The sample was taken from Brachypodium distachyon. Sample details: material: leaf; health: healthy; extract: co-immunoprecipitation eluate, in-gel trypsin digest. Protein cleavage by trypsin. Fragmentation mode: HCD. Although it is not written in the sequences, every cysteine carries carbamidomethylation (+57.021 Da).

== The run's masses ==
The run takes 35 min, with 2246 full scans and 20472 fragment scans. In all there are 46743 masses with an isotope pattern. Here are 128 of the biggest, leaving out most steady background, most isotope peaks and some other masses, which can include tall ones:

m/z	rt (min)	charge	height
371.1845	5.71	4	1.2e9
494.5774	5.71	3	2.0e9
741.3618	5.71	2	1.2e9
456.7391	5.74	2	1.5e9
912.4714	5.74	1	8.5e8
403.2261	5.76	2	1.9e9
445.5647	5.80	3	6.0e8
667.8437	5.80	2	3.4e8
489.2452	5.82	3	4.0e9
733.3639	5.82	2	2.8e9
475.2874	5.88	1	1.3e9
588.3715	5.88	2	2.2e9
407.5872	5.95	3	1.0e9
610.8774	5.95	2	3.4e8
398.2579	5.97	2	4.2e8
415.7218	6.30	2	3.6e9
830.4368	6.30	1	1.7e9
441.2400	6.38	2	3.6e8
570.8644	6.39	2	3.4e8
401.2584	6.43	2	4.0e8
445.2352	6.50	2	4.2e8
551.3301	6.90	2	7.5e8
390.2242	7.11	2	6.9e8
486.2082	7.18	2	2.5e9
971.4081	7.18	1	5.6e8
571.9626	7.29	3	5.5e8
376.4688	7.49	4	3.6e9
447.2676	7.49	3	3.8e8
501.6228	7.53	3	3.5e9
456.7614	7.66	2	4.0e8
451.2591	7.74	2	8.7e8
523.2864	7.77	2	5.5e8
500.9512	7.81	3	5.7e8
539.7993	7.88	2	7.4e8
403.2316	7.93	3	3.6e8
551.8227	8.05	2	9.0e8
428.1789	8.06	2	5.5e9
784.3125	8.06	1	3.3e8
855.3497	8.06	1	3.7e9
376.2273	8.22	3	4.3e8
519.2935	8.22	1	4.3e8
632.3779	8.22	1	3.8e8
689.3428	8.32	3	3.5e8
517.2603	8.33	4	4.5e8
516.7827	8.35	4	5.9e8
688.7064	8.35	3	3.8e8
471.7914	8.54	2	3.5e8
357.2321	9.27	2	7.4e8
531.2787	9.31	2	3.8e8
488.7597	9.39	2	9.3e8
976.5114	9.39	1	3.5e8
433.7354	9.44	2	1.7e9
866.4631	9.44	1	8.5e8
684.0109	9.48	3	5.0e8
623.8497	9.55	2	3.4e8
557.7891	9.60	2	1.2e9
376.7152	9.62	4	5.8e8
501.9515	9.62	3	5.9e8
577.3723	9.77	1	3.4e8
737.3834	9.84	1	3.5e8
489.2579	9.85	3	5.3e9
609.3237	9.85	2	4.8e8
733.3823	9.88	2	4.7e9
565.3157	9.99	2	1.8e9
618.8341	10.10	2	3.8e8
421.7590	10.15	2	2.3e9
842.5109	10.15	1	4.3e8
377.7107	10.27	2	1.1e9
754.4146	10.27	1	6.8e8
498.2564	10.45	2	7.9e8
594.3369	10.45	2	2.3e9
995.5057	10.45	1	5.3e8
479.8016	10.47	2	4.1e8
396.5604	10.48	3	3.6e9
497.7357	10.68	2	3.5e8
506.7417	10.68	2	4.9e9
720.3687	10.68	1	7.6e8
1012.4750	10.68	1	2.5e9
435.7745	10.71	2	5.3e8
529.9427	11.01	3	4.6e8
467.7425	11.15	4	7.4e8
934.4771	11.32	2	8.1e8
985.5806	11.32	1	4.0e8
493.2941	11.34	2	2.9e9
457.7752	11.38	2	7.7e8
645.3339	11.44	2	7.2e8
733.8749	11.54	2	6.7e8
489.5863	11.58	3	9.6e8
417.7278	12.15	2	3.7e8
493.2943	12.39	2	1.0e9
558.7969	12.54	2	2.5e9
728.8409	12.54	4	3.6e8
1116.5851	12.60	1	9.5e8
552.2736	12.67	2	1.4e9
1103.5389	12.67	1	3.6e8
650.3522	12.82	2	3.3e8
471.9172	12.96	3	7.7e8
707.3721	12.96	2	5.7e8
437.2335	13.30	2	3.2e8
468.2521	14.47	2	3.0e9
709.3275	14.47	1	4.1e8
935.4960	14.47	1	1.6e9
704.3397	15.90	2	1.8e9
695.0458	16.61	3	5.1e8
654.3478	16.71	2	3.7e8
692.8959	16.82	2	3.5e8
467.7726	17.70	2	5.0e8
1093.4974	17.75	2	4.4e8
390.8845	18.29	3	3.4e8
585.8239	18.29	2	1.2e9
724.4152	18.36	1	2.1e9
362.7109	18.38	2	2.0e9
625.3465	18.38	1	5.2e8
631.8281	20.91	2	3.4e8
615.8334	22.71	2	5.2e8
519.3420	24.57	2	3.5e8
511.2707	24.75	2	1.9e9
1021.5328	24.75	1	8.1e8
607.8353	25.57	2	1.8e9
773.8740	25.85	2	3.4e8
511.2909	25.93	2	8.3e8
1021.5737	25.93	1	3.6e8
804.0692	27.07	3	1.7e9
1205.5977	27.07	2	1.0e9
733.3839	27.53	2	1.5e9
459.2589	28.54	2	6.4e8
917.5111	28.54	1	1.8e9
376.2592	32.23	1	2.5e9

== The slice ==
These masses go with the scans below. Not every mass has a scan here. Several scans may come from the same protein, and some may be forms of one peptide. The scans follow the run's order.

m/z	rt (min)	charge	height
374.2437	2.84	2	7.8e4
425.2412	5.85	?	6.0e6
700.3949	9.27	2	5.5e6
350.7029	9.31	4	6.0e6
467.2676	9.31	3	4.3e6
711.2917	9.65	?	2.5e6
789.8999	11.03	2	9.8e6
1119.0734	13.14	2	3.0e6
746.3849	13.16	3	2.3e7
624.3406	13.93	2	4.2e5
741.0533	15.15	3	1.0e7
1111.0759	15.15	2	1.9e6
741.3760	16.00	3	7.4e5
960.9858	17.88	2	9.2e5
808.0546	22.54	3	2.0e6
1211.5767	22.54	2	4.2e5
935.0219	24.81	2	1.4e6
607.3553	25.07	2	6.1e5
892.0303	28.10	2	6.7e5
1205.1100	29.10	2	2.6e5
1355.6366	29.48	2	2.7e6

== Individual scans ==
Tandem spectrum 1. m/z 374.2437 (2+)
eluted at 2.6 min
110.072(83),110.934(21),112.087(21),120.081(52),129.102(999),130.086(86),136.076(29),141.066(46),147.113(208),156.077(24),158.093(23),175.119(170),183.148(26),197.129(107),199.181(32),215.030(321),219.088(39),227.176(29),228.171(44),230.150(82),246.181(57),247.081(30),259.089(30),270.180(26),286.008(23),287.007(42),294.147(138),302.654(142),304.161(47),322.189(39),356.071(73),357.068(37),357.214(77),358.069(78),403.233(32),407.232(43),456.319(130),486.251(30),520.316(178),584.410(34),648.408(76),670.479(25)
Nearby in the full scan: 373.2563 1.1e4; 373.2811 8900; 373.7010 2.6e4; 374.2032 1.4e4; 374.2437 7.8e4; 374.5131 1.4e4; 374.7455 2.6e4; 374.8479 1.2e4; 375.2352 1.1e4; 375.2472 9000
Fragment assignments: nothing assigned
Best candidate: none found

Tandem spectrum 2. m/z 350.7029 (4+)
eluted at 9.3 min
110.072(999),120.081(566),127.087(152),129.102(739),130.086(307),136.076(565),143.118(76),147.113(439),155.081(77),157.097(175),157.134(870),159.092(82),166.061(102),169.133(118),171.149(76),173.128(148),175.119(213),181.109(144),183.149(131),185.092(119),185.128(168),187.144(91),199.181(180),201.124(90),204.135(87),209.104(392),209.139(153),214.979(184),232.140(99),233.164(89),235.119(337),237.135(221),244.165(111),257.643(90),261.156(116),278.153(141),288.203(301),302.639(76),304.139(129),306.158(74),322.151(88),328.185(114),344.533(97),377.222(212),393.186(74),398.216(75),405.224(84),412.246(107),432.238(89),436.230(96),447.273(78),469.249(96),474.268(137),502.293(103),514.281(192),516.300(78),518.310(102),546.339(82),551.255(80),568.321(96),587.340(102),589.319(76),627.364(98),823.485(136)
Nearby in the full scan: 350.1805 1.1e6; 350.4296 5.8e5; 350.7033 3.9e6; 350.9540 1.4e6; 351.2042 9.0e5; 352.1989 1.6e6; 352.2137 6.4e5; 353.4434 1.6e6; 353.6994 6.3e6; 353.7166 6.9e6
Fragment assignments: 147.113: y1+ +K; 278.153: y2+ +M; 377.222: y3+ +V; 514.281: y4+ +H; 257.643: y4++; 627.364: y5+ +I; 823.485: y7+ +PV; 412.246: y7++; 516.300: y9++ +HA; 344.533: y9+++; 185.128: b2+ +AL; 129.102: y1-H2O+; 130.086: y1-NH3+; 157.134: a2+; 244.165: a3+; 304.139: SPH-H2O internal; 306.158: PHA internal; 322.151: SPH internal; 393.186: SPHA internal; 405.224: HAPV internal; 447.273: PVIH internal; 546.339: PVIHV internal; 110.072: imm H
Best candidate: ALSPHAPVIHVMK
Conf.: high
Lower-ranked matches: none in contention
From: polyribonucleotide nucleotidyltransferase (LOC100824934, I1H3D7)

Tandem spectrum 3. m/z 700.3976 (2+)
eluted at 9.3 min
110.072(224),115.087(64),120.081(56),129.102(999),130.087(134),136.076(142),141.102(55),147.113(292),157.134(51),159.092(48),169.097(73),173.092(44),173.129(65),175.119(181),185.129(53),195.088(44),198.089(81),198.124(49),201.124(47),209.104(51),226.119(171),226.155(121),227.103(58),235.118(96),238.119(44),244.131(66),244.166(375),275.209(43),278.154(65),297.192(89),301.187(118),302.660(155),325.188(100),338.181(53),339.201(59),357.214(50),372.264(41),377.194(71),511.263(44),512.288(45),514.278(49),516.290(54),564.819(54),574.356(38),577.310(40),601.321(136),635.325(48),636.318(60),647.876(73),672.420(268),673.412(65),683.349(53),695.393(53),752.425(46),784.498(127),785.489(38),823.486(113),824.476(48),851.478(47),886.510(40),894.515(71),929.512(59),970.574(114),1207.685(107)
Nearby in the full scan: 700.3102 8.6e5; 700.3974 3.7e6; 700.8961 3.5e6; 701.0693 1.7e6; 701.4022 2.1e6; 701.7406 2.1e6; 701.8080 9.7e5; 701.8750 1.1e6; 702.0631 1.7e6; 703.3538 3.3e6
Same neutral mass as scan 2, at another charge and at about the same time. The peaks in common include scan 2's b2+, y1+, y2+, y4+, y7+ and y9++.
Fragment assignments: 147.113: y1+ +K; 278.154: y2+ +M; 514.278: y4+ +HV; 823.486: y7+ +PVI; 894.515: y8+ +A; 516.290: y9++ +H; 564.819: y10++ +P; 185.129: b2+ +AL; 577.310: b6+; 886.510: b9+ +PVI; 512.288: b10++ +H; 129.102: y1-H2O+; 130.087: y1-NH3+; 157.134: a2+; 244.166: a3+; 110.072: imm H
Best candidate: ALSPHAPVIHVMK
Conf.: high
Lower-ranked matches: none in contention
From: polyribonucleotide nucleotidyltransferase (LOC100824934, I1H3D7)

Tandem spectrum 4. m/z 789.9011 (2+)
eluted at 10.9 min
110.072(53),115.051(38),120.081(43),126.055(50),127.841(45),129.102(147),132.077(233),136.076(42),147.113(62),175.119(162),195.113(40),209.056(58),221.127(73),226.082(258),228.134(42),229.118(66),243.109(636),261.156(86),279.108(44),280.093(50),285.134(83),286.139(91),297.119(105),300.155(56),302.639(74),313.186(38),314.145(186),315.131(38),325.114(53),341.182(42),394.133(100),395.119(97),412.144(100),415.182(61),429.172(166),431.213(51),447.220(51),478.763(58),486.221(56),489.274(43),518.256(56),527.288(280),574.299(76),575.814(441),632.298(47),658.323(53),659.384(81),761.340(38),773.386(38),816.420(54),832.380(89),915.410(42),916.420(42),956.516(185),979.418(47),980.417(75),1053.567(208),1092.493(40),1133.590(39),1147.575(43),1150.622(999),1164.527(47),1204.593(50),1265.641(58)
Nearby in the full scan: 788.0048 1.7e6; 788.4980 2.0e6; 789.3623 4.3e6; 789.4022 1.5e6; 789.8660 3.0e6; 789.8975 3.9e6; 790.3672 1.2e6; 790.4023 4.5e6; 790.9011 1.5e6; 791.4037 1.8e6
Fragment assignments: 175.119: y1+ +R; 489.274: y4+ +SVQ; 659.384: y6+ +GL; 956.516: y9+ +PAE; 478.763: y9++; 1053.567: y10+ +P; 527.288: y10++; 1150.622: y11+ +P; 575.814: y11++; 1265.641: y12+ +D; 243.109: b2+ +NQ; 314.145: b3+ +A; 429.172: b4+ +D; 1133.590: y11-NH3+; 226.082: b2-NH3+; 297.119: b3-NH3+; 412.144: b4-NH3+; 195.113: PP internal; 228.134: VQ internal; 300.155: EGL internal; 315.131: QAD internal
Best candidate: NQADPPPAEGLSVQR
Conf.: high
Lower-ranked matches: none in contention
From: Heme-binding protein 2 (LOC100845676, I1HD73)

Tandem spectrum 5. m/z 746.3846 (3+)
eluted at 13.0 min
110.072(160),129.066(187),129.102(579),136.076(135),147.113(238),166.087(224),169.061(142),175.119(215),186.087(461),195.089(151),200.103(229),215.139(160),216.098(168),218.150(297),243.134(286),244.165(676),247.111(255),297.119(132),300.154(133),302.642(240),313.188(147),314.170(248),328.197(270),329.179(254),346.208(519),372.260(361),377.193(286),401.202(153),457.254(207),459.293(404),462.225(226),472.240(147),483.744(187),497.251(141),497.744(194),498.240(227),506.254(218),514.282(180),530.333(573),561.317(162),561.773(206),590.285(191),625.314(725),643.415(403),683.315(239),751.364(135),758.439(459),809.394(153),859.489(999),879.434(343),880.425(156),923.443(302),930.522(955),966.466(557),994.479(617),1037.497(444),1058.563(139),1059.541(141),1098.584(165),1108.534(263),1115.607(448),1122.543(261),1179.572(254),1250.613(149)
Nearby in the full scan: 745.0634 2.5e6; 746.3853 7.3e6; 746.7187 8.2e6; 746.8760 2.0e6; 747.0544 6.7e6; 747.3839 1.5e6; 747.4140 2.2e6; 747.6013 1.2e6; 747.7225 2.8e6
Fragment assignments: 147.113: y1+ +K; 218.150: y2+ +A; 346.208: y3+ +Q; 459.293: y4+ +I; 530.333: y5+ +A; 643.415: y6+ +I; 758.439: y7+ +D; 859.489: y8+ +T; 930.522: y9+ +A; 1115.607: y11+ +GQ; 247.111: b2+ +VM(ox); 497.251: b4+ +IH; 625.314: b5+ +Q; 809.394: b7+ +PS; 923.443: b9+ +GG; 462.225: b9++; 994.479: b10+ +A; 497.744: b10++; 1122.543: b11+ +Q; 561.773: b11++; 1179.572: b12+ +G; 590.285: b12++; 129.102: y1-H2O+; 328.197: y3-H2O+; 329.179: y3-NH3+; 457.254: y9-NH3++; 1098.584: y11-NH3+; 561.317: b5-CH4SO+; 1037.497: b21-NH3++; 129.066: GA internal; 186.087: QG internal; 200.103: AQ internal; 300.154: DIA internal; 313.188: AIQ internal; 401.202: ATDI internal; 110.072: imm H
Best candidate: VM(ox)IHQPSGGAQGQATDIAIQAK
Conf.: high
Lower-ranked matches: none in contention
From: ATP-dependent Clp protease proteolytic subunit (LOC100822145, I1IBV3)
Looks chimeric with: LEAAAASGASFSSAPR, 2+, precursor 746.88. Ions: 175.119: y1+; 243.134: b2+; 314.170: b3+; 879.434: y9+; 966.466: y10+; 1108.534: y12+; 1250.613: y14+

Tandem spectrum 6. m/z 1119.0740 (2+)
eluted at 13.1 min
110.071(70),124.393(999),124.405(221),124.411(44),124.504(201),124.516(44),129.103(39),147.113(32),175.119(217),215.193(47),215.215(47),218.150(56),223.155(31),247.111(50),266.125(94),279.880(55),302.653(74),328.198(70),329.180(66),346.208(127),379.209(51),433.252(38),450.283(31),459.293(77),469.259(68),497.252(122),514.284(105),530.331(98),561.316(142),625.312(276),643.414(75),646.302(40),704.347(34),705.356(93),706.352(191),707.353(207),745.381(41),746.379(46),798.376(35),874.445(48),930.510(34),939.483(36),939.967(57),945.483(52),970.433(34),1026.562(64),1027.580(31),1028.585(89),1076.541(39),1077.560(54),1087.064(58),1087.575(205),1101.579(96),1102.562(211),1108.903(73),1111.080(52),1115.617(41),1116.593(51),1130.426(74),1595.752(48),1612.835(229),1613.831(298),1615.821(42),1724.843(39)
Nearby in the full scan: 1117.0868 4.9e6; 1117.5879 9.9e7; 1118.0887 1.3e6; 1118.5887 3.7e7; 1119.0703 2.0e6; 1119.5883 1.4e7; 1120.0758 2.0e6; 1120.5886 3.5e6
Same neutral mass as scan 5, in a different charge state and at about the same time. Recurring here: that scan's b4+, b5+, y1+, y2+, y3+, y4+, y5+ and y6+.
Fragment assignments: 147.113: y1+ +K; 218.150: y2+ +A; 346.208: y3+ +Q; 459.293: y4+ +I; 530.331: y5+ +A; 643.414: y6+ +I; 1612.835: y17+; 939.483: y19++ +HQ; 247.111: b2+ +VM(ox); 497.252: b4+ +IH; 625.312: b5+ +Q; 129.103: y1-H2O+; 328.198: y3-H2O+; 329.180: y3-NH3+; 433.252: b4-CH4SO+; 561.316: b5-CH4SO+; 469.259: a4+; 1087.064: parent-CH4SO++; 379.209: IHQ internal; 110.071: imm H; 1613.831: y17+ isotope
Best candidate: VM(ox)IHQPSGGAQGQATDIAIQAK
Conf.: high
Lower-ranked matches: none in contention
From: ATP-dependent Clp protease proteolytic subunit (LOC100822145, I1IBV3)

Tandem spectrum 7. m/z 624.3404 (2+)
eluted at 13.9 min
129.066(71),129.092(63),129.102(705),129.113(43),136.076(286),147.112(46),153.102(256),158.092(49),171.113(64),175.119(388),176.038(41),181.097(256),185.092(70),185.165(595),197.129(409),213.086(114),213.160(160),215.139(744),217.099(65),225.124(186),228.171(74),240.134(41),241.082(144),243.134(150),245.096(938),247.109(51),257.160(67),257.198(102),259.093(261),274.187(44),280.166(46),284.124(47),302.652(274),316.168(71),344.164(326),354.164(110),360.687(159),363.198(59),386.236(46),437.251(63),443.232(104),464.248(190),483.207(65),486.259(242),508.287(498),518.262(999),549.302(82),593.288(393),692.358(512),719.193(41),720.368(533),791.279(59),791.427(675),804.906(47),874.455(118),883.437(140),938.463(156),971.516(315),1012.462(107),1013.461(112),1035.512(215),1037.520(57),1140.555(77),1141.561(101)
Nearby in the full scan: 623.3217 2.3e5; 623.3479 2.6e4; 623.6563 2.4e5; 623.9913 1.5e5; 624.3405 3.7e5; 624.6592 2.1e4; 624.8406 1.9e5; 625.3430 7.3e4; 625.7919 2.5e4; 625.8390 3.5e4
Fragment assignments: 175.119: y1+ +R; 363.198: y3+ +TS; 464.248: y4+ +T; 593.288: y5+ +E; 692.358: y6+ +V; 791.427: y7+ +V; 938.463: y8+ +M(ox); 1035.512: y9+ +P; 518.262: y9++; 213.160: b2+ +LV; 158.092: y1-NH3+; 971.516: y9-CH4SO+; 486.259: y9-CH4SO++; 185.165: a2+; 344.164: VPM(ox) internal; 443.232: VPM(ox)V internal; 129.113: imm R
Best candidate: LVPM(ox)VVETTSR
Conf.: high
Lower-ranked matches: none in contention
From: ATP-dependent Clp protease proteolytic subunit (LOC100822145, I1IBV3)

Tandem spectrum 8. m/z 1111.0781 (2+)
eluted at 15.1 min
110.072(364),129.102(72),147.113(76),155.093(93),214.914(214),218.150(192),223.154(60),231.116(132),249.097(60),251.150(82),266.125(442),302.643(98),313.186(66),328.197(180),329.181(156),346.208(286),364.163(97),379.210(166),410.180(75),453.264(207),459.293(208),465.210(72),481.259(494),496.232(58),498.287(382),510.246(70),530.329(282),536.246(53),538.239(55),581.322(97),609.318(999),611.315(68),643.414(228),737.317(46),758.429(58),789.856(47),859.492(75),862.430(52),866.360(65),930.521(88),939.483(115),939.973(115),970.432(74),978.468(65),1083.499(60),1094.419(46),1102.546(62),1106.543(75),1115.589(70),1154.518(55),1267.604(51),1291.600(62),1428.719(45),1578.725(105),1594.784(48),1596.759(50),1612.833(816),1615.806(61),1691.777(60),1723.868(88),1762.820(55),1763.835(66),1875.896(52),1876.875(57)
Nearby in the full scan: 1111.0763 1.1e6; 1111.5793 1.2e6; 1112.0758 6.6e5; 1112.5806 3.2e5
Compared with scan 5, the neutral mass is about 15.99 Da lighter. The peaks in common include scan 5's y3+, y4+, y5+, y6+, y7+, y8+, y9+ and y11+. Shifted by that mass: scan 5's b2+ to 231.116, b4+ to 481.259, b5+ to 609.318, b10+ to 978.468, b11+ to 1106.543.
Fragment assignments: 147.113: y1+ +K; 218.150: y2+ +A; 346.208: y3+ +Q; 459.293: y4+ +I; 530.329: y5+ +A; 643.414: y6+ +I; 758.429: y7+ +D; 859.492: y8+ +T; 930.521: y9+ +A; 1115.589: y11+ +GQ; 1428.719: y15+; 1612.833: y17+ +PS; 939.483: y19++ +HQ; 231.116: b2+ +VM; 481.259: b4+ +IH; 609.318: b5+ +Q; 978.468: b10+; 1106.543: b11+ +Q; 1291.600: b13+ +GQ; 1578.725: b16+ +ATD; 789.856: b16++; 1762.820: b18+ +IA; 129.102: y1-H2O+; 328.197: y3-H2O+; 329.181: y3-NH3+; 1723.868: y18-NH3+; 862.430: y18-NH3++; 453.264: a4+; 581.322: a5+; 1102.546: parent-NH3++; 223.154: IH-CO internal; 251.150: IH internal; 266.125: HQ internal; 313.186: AIQ internal; 379.210: IHQ internal; 510.246: MIHQ internal; 110.072: imm H; 1763.835: b18+ isotope
Best candidate: VMIHQPSGGAQGQATDIAIQAK
Conf.: high
Lower-ranked matches: none in contention
From: ATP-dependent Clp protease proteolytic subunit (LOC100822145, I1IBV3)

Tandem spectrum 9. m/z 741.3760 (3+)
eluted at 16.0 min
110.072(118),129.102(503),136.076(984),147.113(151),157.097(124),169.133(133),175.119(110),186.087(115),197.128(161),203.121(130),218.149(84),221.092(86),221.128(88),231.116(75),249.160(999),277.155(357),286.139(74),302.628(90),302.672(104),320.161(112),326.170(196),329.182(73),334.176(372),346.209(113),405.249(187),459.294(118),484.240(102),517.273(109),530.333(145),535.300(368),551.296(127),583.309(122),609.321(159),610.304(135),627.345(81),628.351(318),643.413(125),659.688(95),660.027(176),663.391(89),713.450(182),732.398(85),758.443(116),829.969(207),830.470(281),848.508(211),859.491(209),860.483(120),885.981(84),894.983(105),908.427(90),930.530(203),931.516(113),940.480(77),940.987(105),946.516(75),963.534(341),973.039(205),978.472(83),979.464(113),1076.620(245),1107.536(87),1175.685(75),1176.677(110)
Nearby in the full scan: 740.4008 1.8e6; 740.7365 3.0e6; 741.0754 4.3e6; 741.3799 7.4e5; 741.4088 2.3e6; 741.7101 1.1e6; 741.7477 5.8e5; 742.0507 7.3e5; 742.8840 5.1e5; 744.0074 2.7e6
Against scan 8, the neutral mass is about 0.96 Da heavier. The peaks in common include that scan's y2+, y3+, y4+, y5+, y6+, y7+, y8+ and y9+.
Fragment assignments: 147.113: y1+ +K; 218.149: y2+ +A; 346.209: y3+ +Q; 459.294: y4+ +I; 530.333: y5+ +A; 643.413: y6+ +I; 758.443: y7+ +D; 859.491: y8+ +T; 930.530: y9+ +A; 231.116: b2+ +VM; 610.304: b5+ +IHQ(deam); 908.427: b9+; 979.464: b10+ +A; 1107.536: b11+ +Q; 129.102: y1-H2O+; 329.182: y3-NH3+; 203.121: a2+; 110.072: imm H
Best candidate: VMIHQ(deam)PSGGAQGQATDIAIQAK
Conf.: fairly high
Lower-ranked matches: VMIHQPSGGAQ(deam)GQATDIAIQAK, very low
Positional isomers that this scan does not fully resolve.
From: ATP-dependent Clp protease proteolytic subunit (LOC100822145, I1IBV3)

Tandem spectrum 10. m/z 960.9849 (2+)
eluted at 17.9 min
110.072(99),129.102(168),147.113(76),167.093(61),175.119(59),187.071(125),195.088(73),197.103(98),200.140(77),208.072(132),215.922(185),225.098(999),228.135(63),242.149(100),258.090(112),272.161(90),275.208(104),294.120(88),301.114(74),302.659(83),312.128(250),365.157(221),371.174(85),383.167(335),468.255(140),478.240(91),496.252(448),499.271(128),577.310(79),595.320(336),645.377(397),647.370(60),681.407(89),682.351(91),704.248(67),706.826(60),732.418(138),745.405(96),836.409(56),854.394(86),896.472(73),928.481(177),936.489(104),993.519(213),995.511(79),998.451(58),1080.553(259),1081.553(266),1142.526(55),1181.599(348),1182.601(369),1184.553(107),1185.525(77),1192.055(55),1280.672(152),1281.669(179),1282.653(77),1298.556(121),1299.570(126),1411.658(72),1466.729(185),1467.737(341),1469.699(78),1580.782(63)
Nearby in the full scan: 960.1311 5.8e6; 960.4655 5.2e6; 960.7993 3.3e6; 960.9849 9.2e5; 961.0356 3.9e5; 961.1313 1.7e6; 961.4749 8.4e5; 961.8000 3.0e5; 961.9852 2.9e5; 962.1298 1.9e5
Fragment assignments: nothing assigned
Best candidate: no reliable match
A peptide near this m/z would explain some peaks: SHSAIVSGDGSGENIGEVTSGGFSPCLKK, 3+, precursor 959.80. Ions: 147.113: y1+; 225.098: b2+; 275.208: y2+; 312.128: b3+; 383.167: b4+; 496.252: b5+; 595.320: b6+; 645.377: y5+; 682.351: b7+; 993.519: y9+; 998.451: b11+; 1080.553: y10+; 1181.599: y11+; 1280.672: y12+; 1298.556: b14+; 1466.729: y14+

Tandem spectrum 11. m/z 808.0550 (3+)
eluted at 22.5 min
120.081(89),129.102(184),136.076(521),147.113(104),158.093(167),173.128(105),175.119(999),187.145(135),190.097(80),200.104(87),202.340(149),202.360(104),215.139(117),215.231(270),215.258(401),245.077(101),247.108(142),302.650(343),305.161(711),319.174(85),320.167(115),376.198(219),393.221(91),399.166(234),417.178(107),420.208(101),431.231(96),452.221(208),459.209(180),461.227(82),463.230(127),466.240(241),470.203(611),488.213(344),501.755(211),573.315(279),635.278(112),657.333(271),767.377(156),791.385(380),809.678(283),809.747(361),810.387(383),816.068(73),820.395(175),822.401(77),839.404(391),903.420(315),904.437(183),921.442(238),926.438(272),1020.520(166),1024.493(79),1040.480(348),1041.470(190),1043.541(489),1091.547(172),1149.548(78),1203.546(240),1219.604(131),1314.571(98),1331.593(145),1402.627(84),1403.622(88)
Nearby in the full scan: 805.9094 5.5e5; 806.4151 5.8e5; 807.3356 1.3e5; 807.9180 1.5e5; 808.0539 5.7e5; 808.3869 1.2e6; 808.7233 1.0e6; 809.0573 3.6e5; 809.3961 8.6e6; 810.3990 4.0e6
Fragment assignments: 175.119: y1+ +R; 319.174: y3+ +SG; 466.240: y4+ +F; 839.404: y7+ +PFE; 420.208: y7++; 926.438: y8+ +S; 1040.480: y9+ +N; 1203.546: y10+ +Y; 1331.593: y11+ +Q; 1402.627: y12+ +A; 657.333: b7+; 820.395: b8+ +Y; 921.442: b9+ +T; 461.227: b9++; 1020.520: b10+ +V; 1091.547: b11+ +A; 1219.604: b12+ +Q; 158.093: y1-NH3+; 1314.571: y11-NH3+; 320.167: b7-H2O++; 903.420: b9-H2O+; 452.221: b9-H2O++; 501.755: b10-H2O++; 200.104: AQ internal; 120.081: imm F; 136.076: imm Y; 1403.622: y12+ isotope
Best candidate: RADAATAYTVAQYNSPFEFSGR
Conf.: high
Lower-ranked matches: none in contention
From: Heme-binding protein 2 (LOC100845676, I1HD73)

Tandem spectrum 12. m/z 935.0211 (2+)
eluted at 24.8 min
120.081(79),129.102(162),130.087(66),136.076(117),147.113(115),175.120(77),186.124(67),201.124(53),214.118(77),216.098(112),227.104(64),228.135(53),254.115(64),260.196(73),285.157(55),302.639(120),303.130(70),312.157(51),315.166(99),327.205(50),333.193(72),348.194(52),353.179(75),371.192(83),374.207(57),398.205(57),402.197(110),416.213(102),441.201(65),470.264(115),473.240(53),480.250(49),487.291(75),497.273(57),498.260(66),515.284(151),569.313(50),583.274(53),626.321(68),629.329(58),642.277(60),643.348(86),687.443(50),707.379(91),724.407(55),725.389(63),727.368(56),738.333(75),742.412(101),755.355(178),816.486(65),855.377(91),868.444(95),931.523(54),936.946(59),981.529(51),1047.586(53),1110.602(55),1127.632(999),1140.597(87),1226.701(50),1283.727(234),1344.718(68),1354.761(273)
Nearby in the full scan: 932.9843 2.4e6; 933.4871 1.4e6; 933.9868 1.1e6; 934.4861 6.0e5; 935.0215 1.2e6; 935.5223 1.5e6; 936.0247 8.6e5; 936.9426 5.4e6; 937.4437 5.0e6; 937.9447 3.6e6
Fragment assignments: 147.113: y1+ +K; 260.196: y2+ +I; 687.443: y6+; 816.486: y7+ +E; 931.523: y8+ +D; 1127.632: y10+ +PV; 1226.701: y11+ +V; 1283.727: y12+ +G; 1354.761: y13+ +A; 201.124: b2+ +LS; 416.213: b4+ +TN; 515.284: b5+ +V; 643.348: b7+ +AG; 742.412: b8+ +V; 129.102: y1-H2O+; 130.087: y1-NH3+; 1110.602: y10-NH3+; 398.205: b4-H2O+; 497.273: b5-H2O+; 498.260: b5-NH3+; 626.321: b7-NH3+; 724.407: b8-H2O+; 725.389: b8-NH3+; 487.291: a5+; 186.124: NV-CO internal; 214.118: NV internal; 216.098: TN internal; 228.135: NL internal; 285.157: NVA internal; 303.130: STN internal; 312.157: PVD internal; 315.166: TNV internal; 327.205: VAGV internal; 402.197: STNV internal; 441.201: PVDE internal; 642.277: PVDESN internal
Best candidate: LSTNVAGVPVDESNLIIK
Conf.: high
Lower-ranked matches: none in contention
From: 4-(cytidine 5'-diphospho)-2-C-methyl-D-erythritol kinase (LOC100840505, I1HSJ9)

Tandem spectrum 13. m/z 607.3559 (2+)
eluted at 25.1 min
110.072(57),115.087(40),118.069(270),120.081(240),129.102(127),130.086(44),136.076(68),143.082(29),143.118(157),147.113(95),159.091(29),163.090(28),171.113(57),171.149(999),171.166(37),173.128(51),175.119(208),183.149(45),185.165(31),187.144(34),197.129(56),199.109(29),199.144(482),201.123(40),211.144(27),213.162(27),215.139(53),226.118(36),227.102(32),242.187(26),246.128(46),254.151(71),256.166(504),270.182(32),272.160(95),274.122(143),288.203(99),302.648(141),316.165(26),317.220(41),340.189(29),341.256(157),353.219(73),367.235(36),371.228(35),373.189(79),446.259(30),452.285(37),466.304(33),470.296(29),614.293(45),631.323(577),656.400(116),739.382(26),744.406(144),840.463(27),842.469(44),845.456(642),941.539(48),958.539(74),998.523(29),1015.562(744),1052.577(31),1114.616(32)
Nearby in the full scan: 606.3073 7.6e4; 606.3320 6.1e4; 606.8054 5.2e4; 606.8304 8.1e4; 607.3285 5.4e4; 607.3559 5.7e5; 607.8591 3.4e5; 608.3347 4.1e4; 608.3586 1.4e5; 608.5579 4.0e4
Fragment assignments: 175.119: y1+ +R; 631.323: y5+; 316.165: y5++; 744.406: y6+ +L; 845.456: y7+ +T; 958.539: y8+ +I; 1015.562: y9+ +G; 199.144: b2+ +VV; 256.166: b3+ +G; 470.296: b5+ +IT; 614.293: y5-NH3+; 452.285: b5-H2O+; 171.149: a2+; 143.118: GI-CO internal; 171.113: GI internal; 183.149: LP-CO internal; 187.144: IT-CO internal; 197.129: PV internal; 211.144: LP internal; 215.139: IT internal; 254.151: GIT-H2O internal; 270.182: VGI internal; 272.160: GIT internal; 371.228: VGIT internal
Best candidate: VVGITLPVMER
Conf.: high
Lower-ranked matches: none in contention
From: polyribonucleotide nucleotidyltransferase (LOC100824934, I1H3D7)

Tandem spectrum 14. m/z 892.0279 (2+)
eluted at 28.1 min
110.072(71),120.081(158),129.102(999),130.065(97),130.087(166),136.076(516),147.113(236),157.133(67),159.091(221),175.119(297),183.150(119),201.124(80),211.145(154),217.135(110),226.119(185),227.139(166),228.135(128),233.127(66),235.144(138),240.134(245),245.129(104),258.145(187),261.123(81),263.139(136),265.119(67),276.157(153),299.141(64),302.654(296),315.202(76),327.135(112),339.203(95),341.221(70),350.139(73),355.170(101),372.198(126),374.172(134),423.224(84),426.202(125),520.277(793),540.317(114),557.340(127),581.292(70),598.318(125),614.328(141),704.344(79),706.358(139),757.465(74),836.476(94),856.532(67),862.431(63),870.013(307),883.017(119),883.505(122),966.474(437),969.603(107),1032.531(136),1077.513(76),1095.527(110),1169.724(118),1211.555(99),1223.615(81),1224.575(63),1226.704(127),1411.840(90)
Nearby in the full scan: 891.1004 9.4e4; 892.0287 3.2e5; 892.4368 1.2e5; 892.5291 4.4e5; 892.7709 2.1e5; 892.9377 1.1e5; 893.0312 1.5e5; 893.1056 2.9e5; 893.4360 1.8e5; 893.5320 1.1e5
Fragment assignments: 175.119: y1+ +R; 557.340: y5+; 757.465: y7+ +SL; 856.532: y8+ +V; 969.603: y9+ +L; 1169.724: y11+ +SI; 1411.840: y13+ +IE; 372.198: b4+; 614.328: b6+ +IE; 1226.704: b12+; 540.317: y5-NH3+; 355.170: b4-NH3+; 883.017: parent-H2O++; 883.505: parent-NH3++
Best candidate: TGGRIESILVSLPLTAR
Conf.: fairly high
Lower-ranked matches: none in contention
From: Oxygen-dependent coproporphyrinogen-III oxidase, chloroplastic (LOC100832294, I1J1N0)

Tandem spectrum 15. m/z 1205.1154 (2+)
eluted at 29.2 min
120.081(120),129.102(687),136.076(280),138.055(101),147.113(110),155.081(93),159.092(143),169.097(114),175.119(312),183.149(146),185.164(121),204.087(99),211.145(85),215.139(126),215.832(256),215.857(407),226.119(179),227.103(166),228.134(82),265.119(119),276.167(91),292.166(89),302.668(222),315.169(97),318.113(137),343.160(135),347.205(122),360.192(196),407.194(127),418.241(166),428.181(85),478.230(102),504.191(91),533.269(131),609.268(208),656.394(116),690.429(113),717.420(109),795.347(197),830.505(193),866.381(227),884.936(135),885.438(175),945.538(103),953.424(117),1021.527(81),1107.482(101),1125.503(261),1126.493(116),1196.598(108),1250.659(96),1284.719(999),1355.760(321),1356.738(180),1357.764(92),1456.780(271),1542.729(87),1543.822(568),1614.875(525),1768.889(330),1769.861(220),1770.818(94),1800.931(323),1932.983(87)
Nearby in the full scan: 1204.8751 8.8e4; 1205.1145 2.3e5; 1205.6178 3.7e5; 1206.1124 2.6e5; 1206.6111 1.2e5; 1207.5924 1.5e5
Fragment assignments: 175.119: y1+ +R; 276.167: y2+ +T; 347.205: y3+ +A; 418.241: y4+ +A; 717.420: y7+ +SLV; 830.505: y8+ +I; 945.538: y9+ +D; 1284.719: y12+ +PIE; 1355.760: y13+ +A; 1456.780: y14+ +T; 1543.822: y15+ +S; 1614.875: y16+ +A; 1800.931: y17+ +W; 292.166: b2+ +YK; 407.194: b3+ +D; 478.230: b4+ +A; 609.268: b5+ +M; 795.347: b6+ +W; 866.381: b7+ +A; 953.424: b8+ +S; 1125.503: b10+ +TA; 1107.482: b10-H2O+; 1196.598: parent-NH3++; 169.097: AP internal; 183.149: PI-CO internal; 211.145: PI internal; 315.169: KDA internal; 318.113: DAM internal; 504.191: DAMW internal; 136.076: imm Y; 159.092: imm W
Best candidate: YKDAMWASTAPIEDISLVAATR
Conf.: high
Lower-ranked matches: none in contention
From: Heme-binding protein 2 (LOC100845676, I1HD73)

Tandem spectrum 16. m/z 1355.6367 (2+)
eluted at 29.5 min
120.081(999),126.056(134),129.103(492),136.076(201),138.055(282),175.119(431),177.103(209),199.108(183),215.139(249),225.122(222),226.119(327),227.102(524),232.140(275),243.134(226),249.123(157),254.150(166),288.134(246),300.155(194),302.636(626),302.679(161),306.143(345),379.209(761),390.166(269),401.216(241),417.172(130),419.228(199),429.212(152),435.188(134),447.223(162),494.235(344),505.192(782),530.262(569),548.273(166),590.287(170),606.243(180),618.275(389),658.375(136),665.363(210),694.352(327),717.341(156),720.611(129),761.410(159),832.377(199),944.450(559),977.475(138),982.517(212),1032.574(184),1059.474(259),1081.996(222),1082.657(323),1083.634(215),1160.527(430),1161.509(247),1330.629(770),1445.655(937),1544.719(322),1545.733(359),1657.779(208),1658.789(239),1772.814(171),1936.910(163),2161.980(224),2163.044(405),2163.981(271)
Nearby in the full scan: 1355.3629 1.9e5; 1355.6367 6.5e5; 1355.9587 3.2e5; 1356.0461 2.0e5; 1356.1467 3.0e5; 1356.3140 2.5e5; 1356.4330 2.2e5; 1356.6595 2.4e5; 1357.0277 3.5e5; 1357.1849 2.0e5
Fragment assignments: nothing assigned
Best candidate: no peptide assigned

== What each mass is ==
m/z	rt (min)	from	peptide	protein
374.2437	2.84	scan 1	unlabelled	-
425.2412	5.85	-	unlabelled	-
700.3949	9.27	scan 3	ALSPHAPVIHVMK	polyribonucleotide nucleotidyltransferase (I1H3D7)
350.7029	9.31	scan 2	ALSPHAPVIHVMK	polyribonucleotide nucleotidyltransferase (I1H3D7)
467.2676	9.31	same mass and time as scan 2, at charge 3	ALSPHAPVIHVMK	polyribonucleotide nucleotidyltransferase (I1H3D7)
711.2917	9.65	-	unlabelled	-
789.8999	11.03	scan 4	NQADPPPAEGLSVQR	Heme-binding protein 2 (I1HD73)
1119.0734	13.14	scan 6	VM(ox)IHQPSGGAQGQATDIAIQAK	ATP-dependent Clp protease proteolytic subunit (I1IBV3)
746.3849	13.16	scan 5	VM(ox)IHQPSGGAQGQATDIAIQAK	ATP-dependent Clp protease proteolytic subunit (I1IBV3)
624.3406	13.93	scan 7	LVPM(ox)VVETTSR	ATP-dependent Clp protease proteolytic subunit (I1IBV3)
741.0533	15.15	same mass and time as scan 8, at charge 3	VMIHQPSGGAQGQATDIAIQAK	ATP-dependent Clp protease proteolytic subunit (I1IBV3)
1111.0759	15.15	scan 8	VMIHQPSGGAQGQATDIAIQAK	ATP-dependent Clp protease proteolytic subunit (I1IBV3)
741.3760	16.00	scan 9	VMIHQ(deam)PSGGAQGQATDIAIQAK (site uncertain)	ATP-dependent Clp protease proteolytic subunit (I1IBV3)
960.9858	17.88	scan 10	unlabelled	-
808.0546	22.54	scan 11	RADAATAYTVAQYNSPFEFSGR	Heme-binding protein 2 (I1HD73)
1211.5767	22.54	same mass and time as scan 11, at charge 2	RADAATAYTVAQYNSPFEFSGR	Heme-binding protein 2 (I1HD73)
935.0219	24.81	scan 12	LSTNVAGVPVDESNLIIK	4-(cytidine 5'-diphospho)-2-C-methyl-D-erythritol kinase (I1HSJ9)
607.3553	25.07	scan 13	VVGITLPVMER	polyribonucleotide nucleotidyltransferase (I1H3D7)
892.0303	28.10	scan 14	TGGRIESILVSLPLTAR	Oxygen-dependent coproporphyrinogen-III oxidase, chloroplastic (I1J1N0)
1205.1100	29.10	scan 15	YKDAMWASTAPIEDISLVAATR	Heme-binding protein 2 (I1HD73)
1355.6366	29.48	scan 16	unlabelled	-

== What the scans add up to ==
- Scans 2, 3 and 13: 2 peptides of polyribonucleotide nucleotidyltransferase (LOC100824934, I1H3D7). These scans cover residues 649-659 and 685-697 of its 900 residues.
- Scans 4, 11 and 15: 3 peptides of Heme-binding protein 2 (LOC100845676, I1HD73). These scans cover residues 49-70, 122-136 and 182-203 of its 220 residues.
- Scans 5, 6, 7, 8 and 9: 2 peptides of ATP-dependent Clp protease proteolytic subunit (LOC100822145, I1IBV3). These scans cover residues 78-88 and 195-216 of its 302 residues.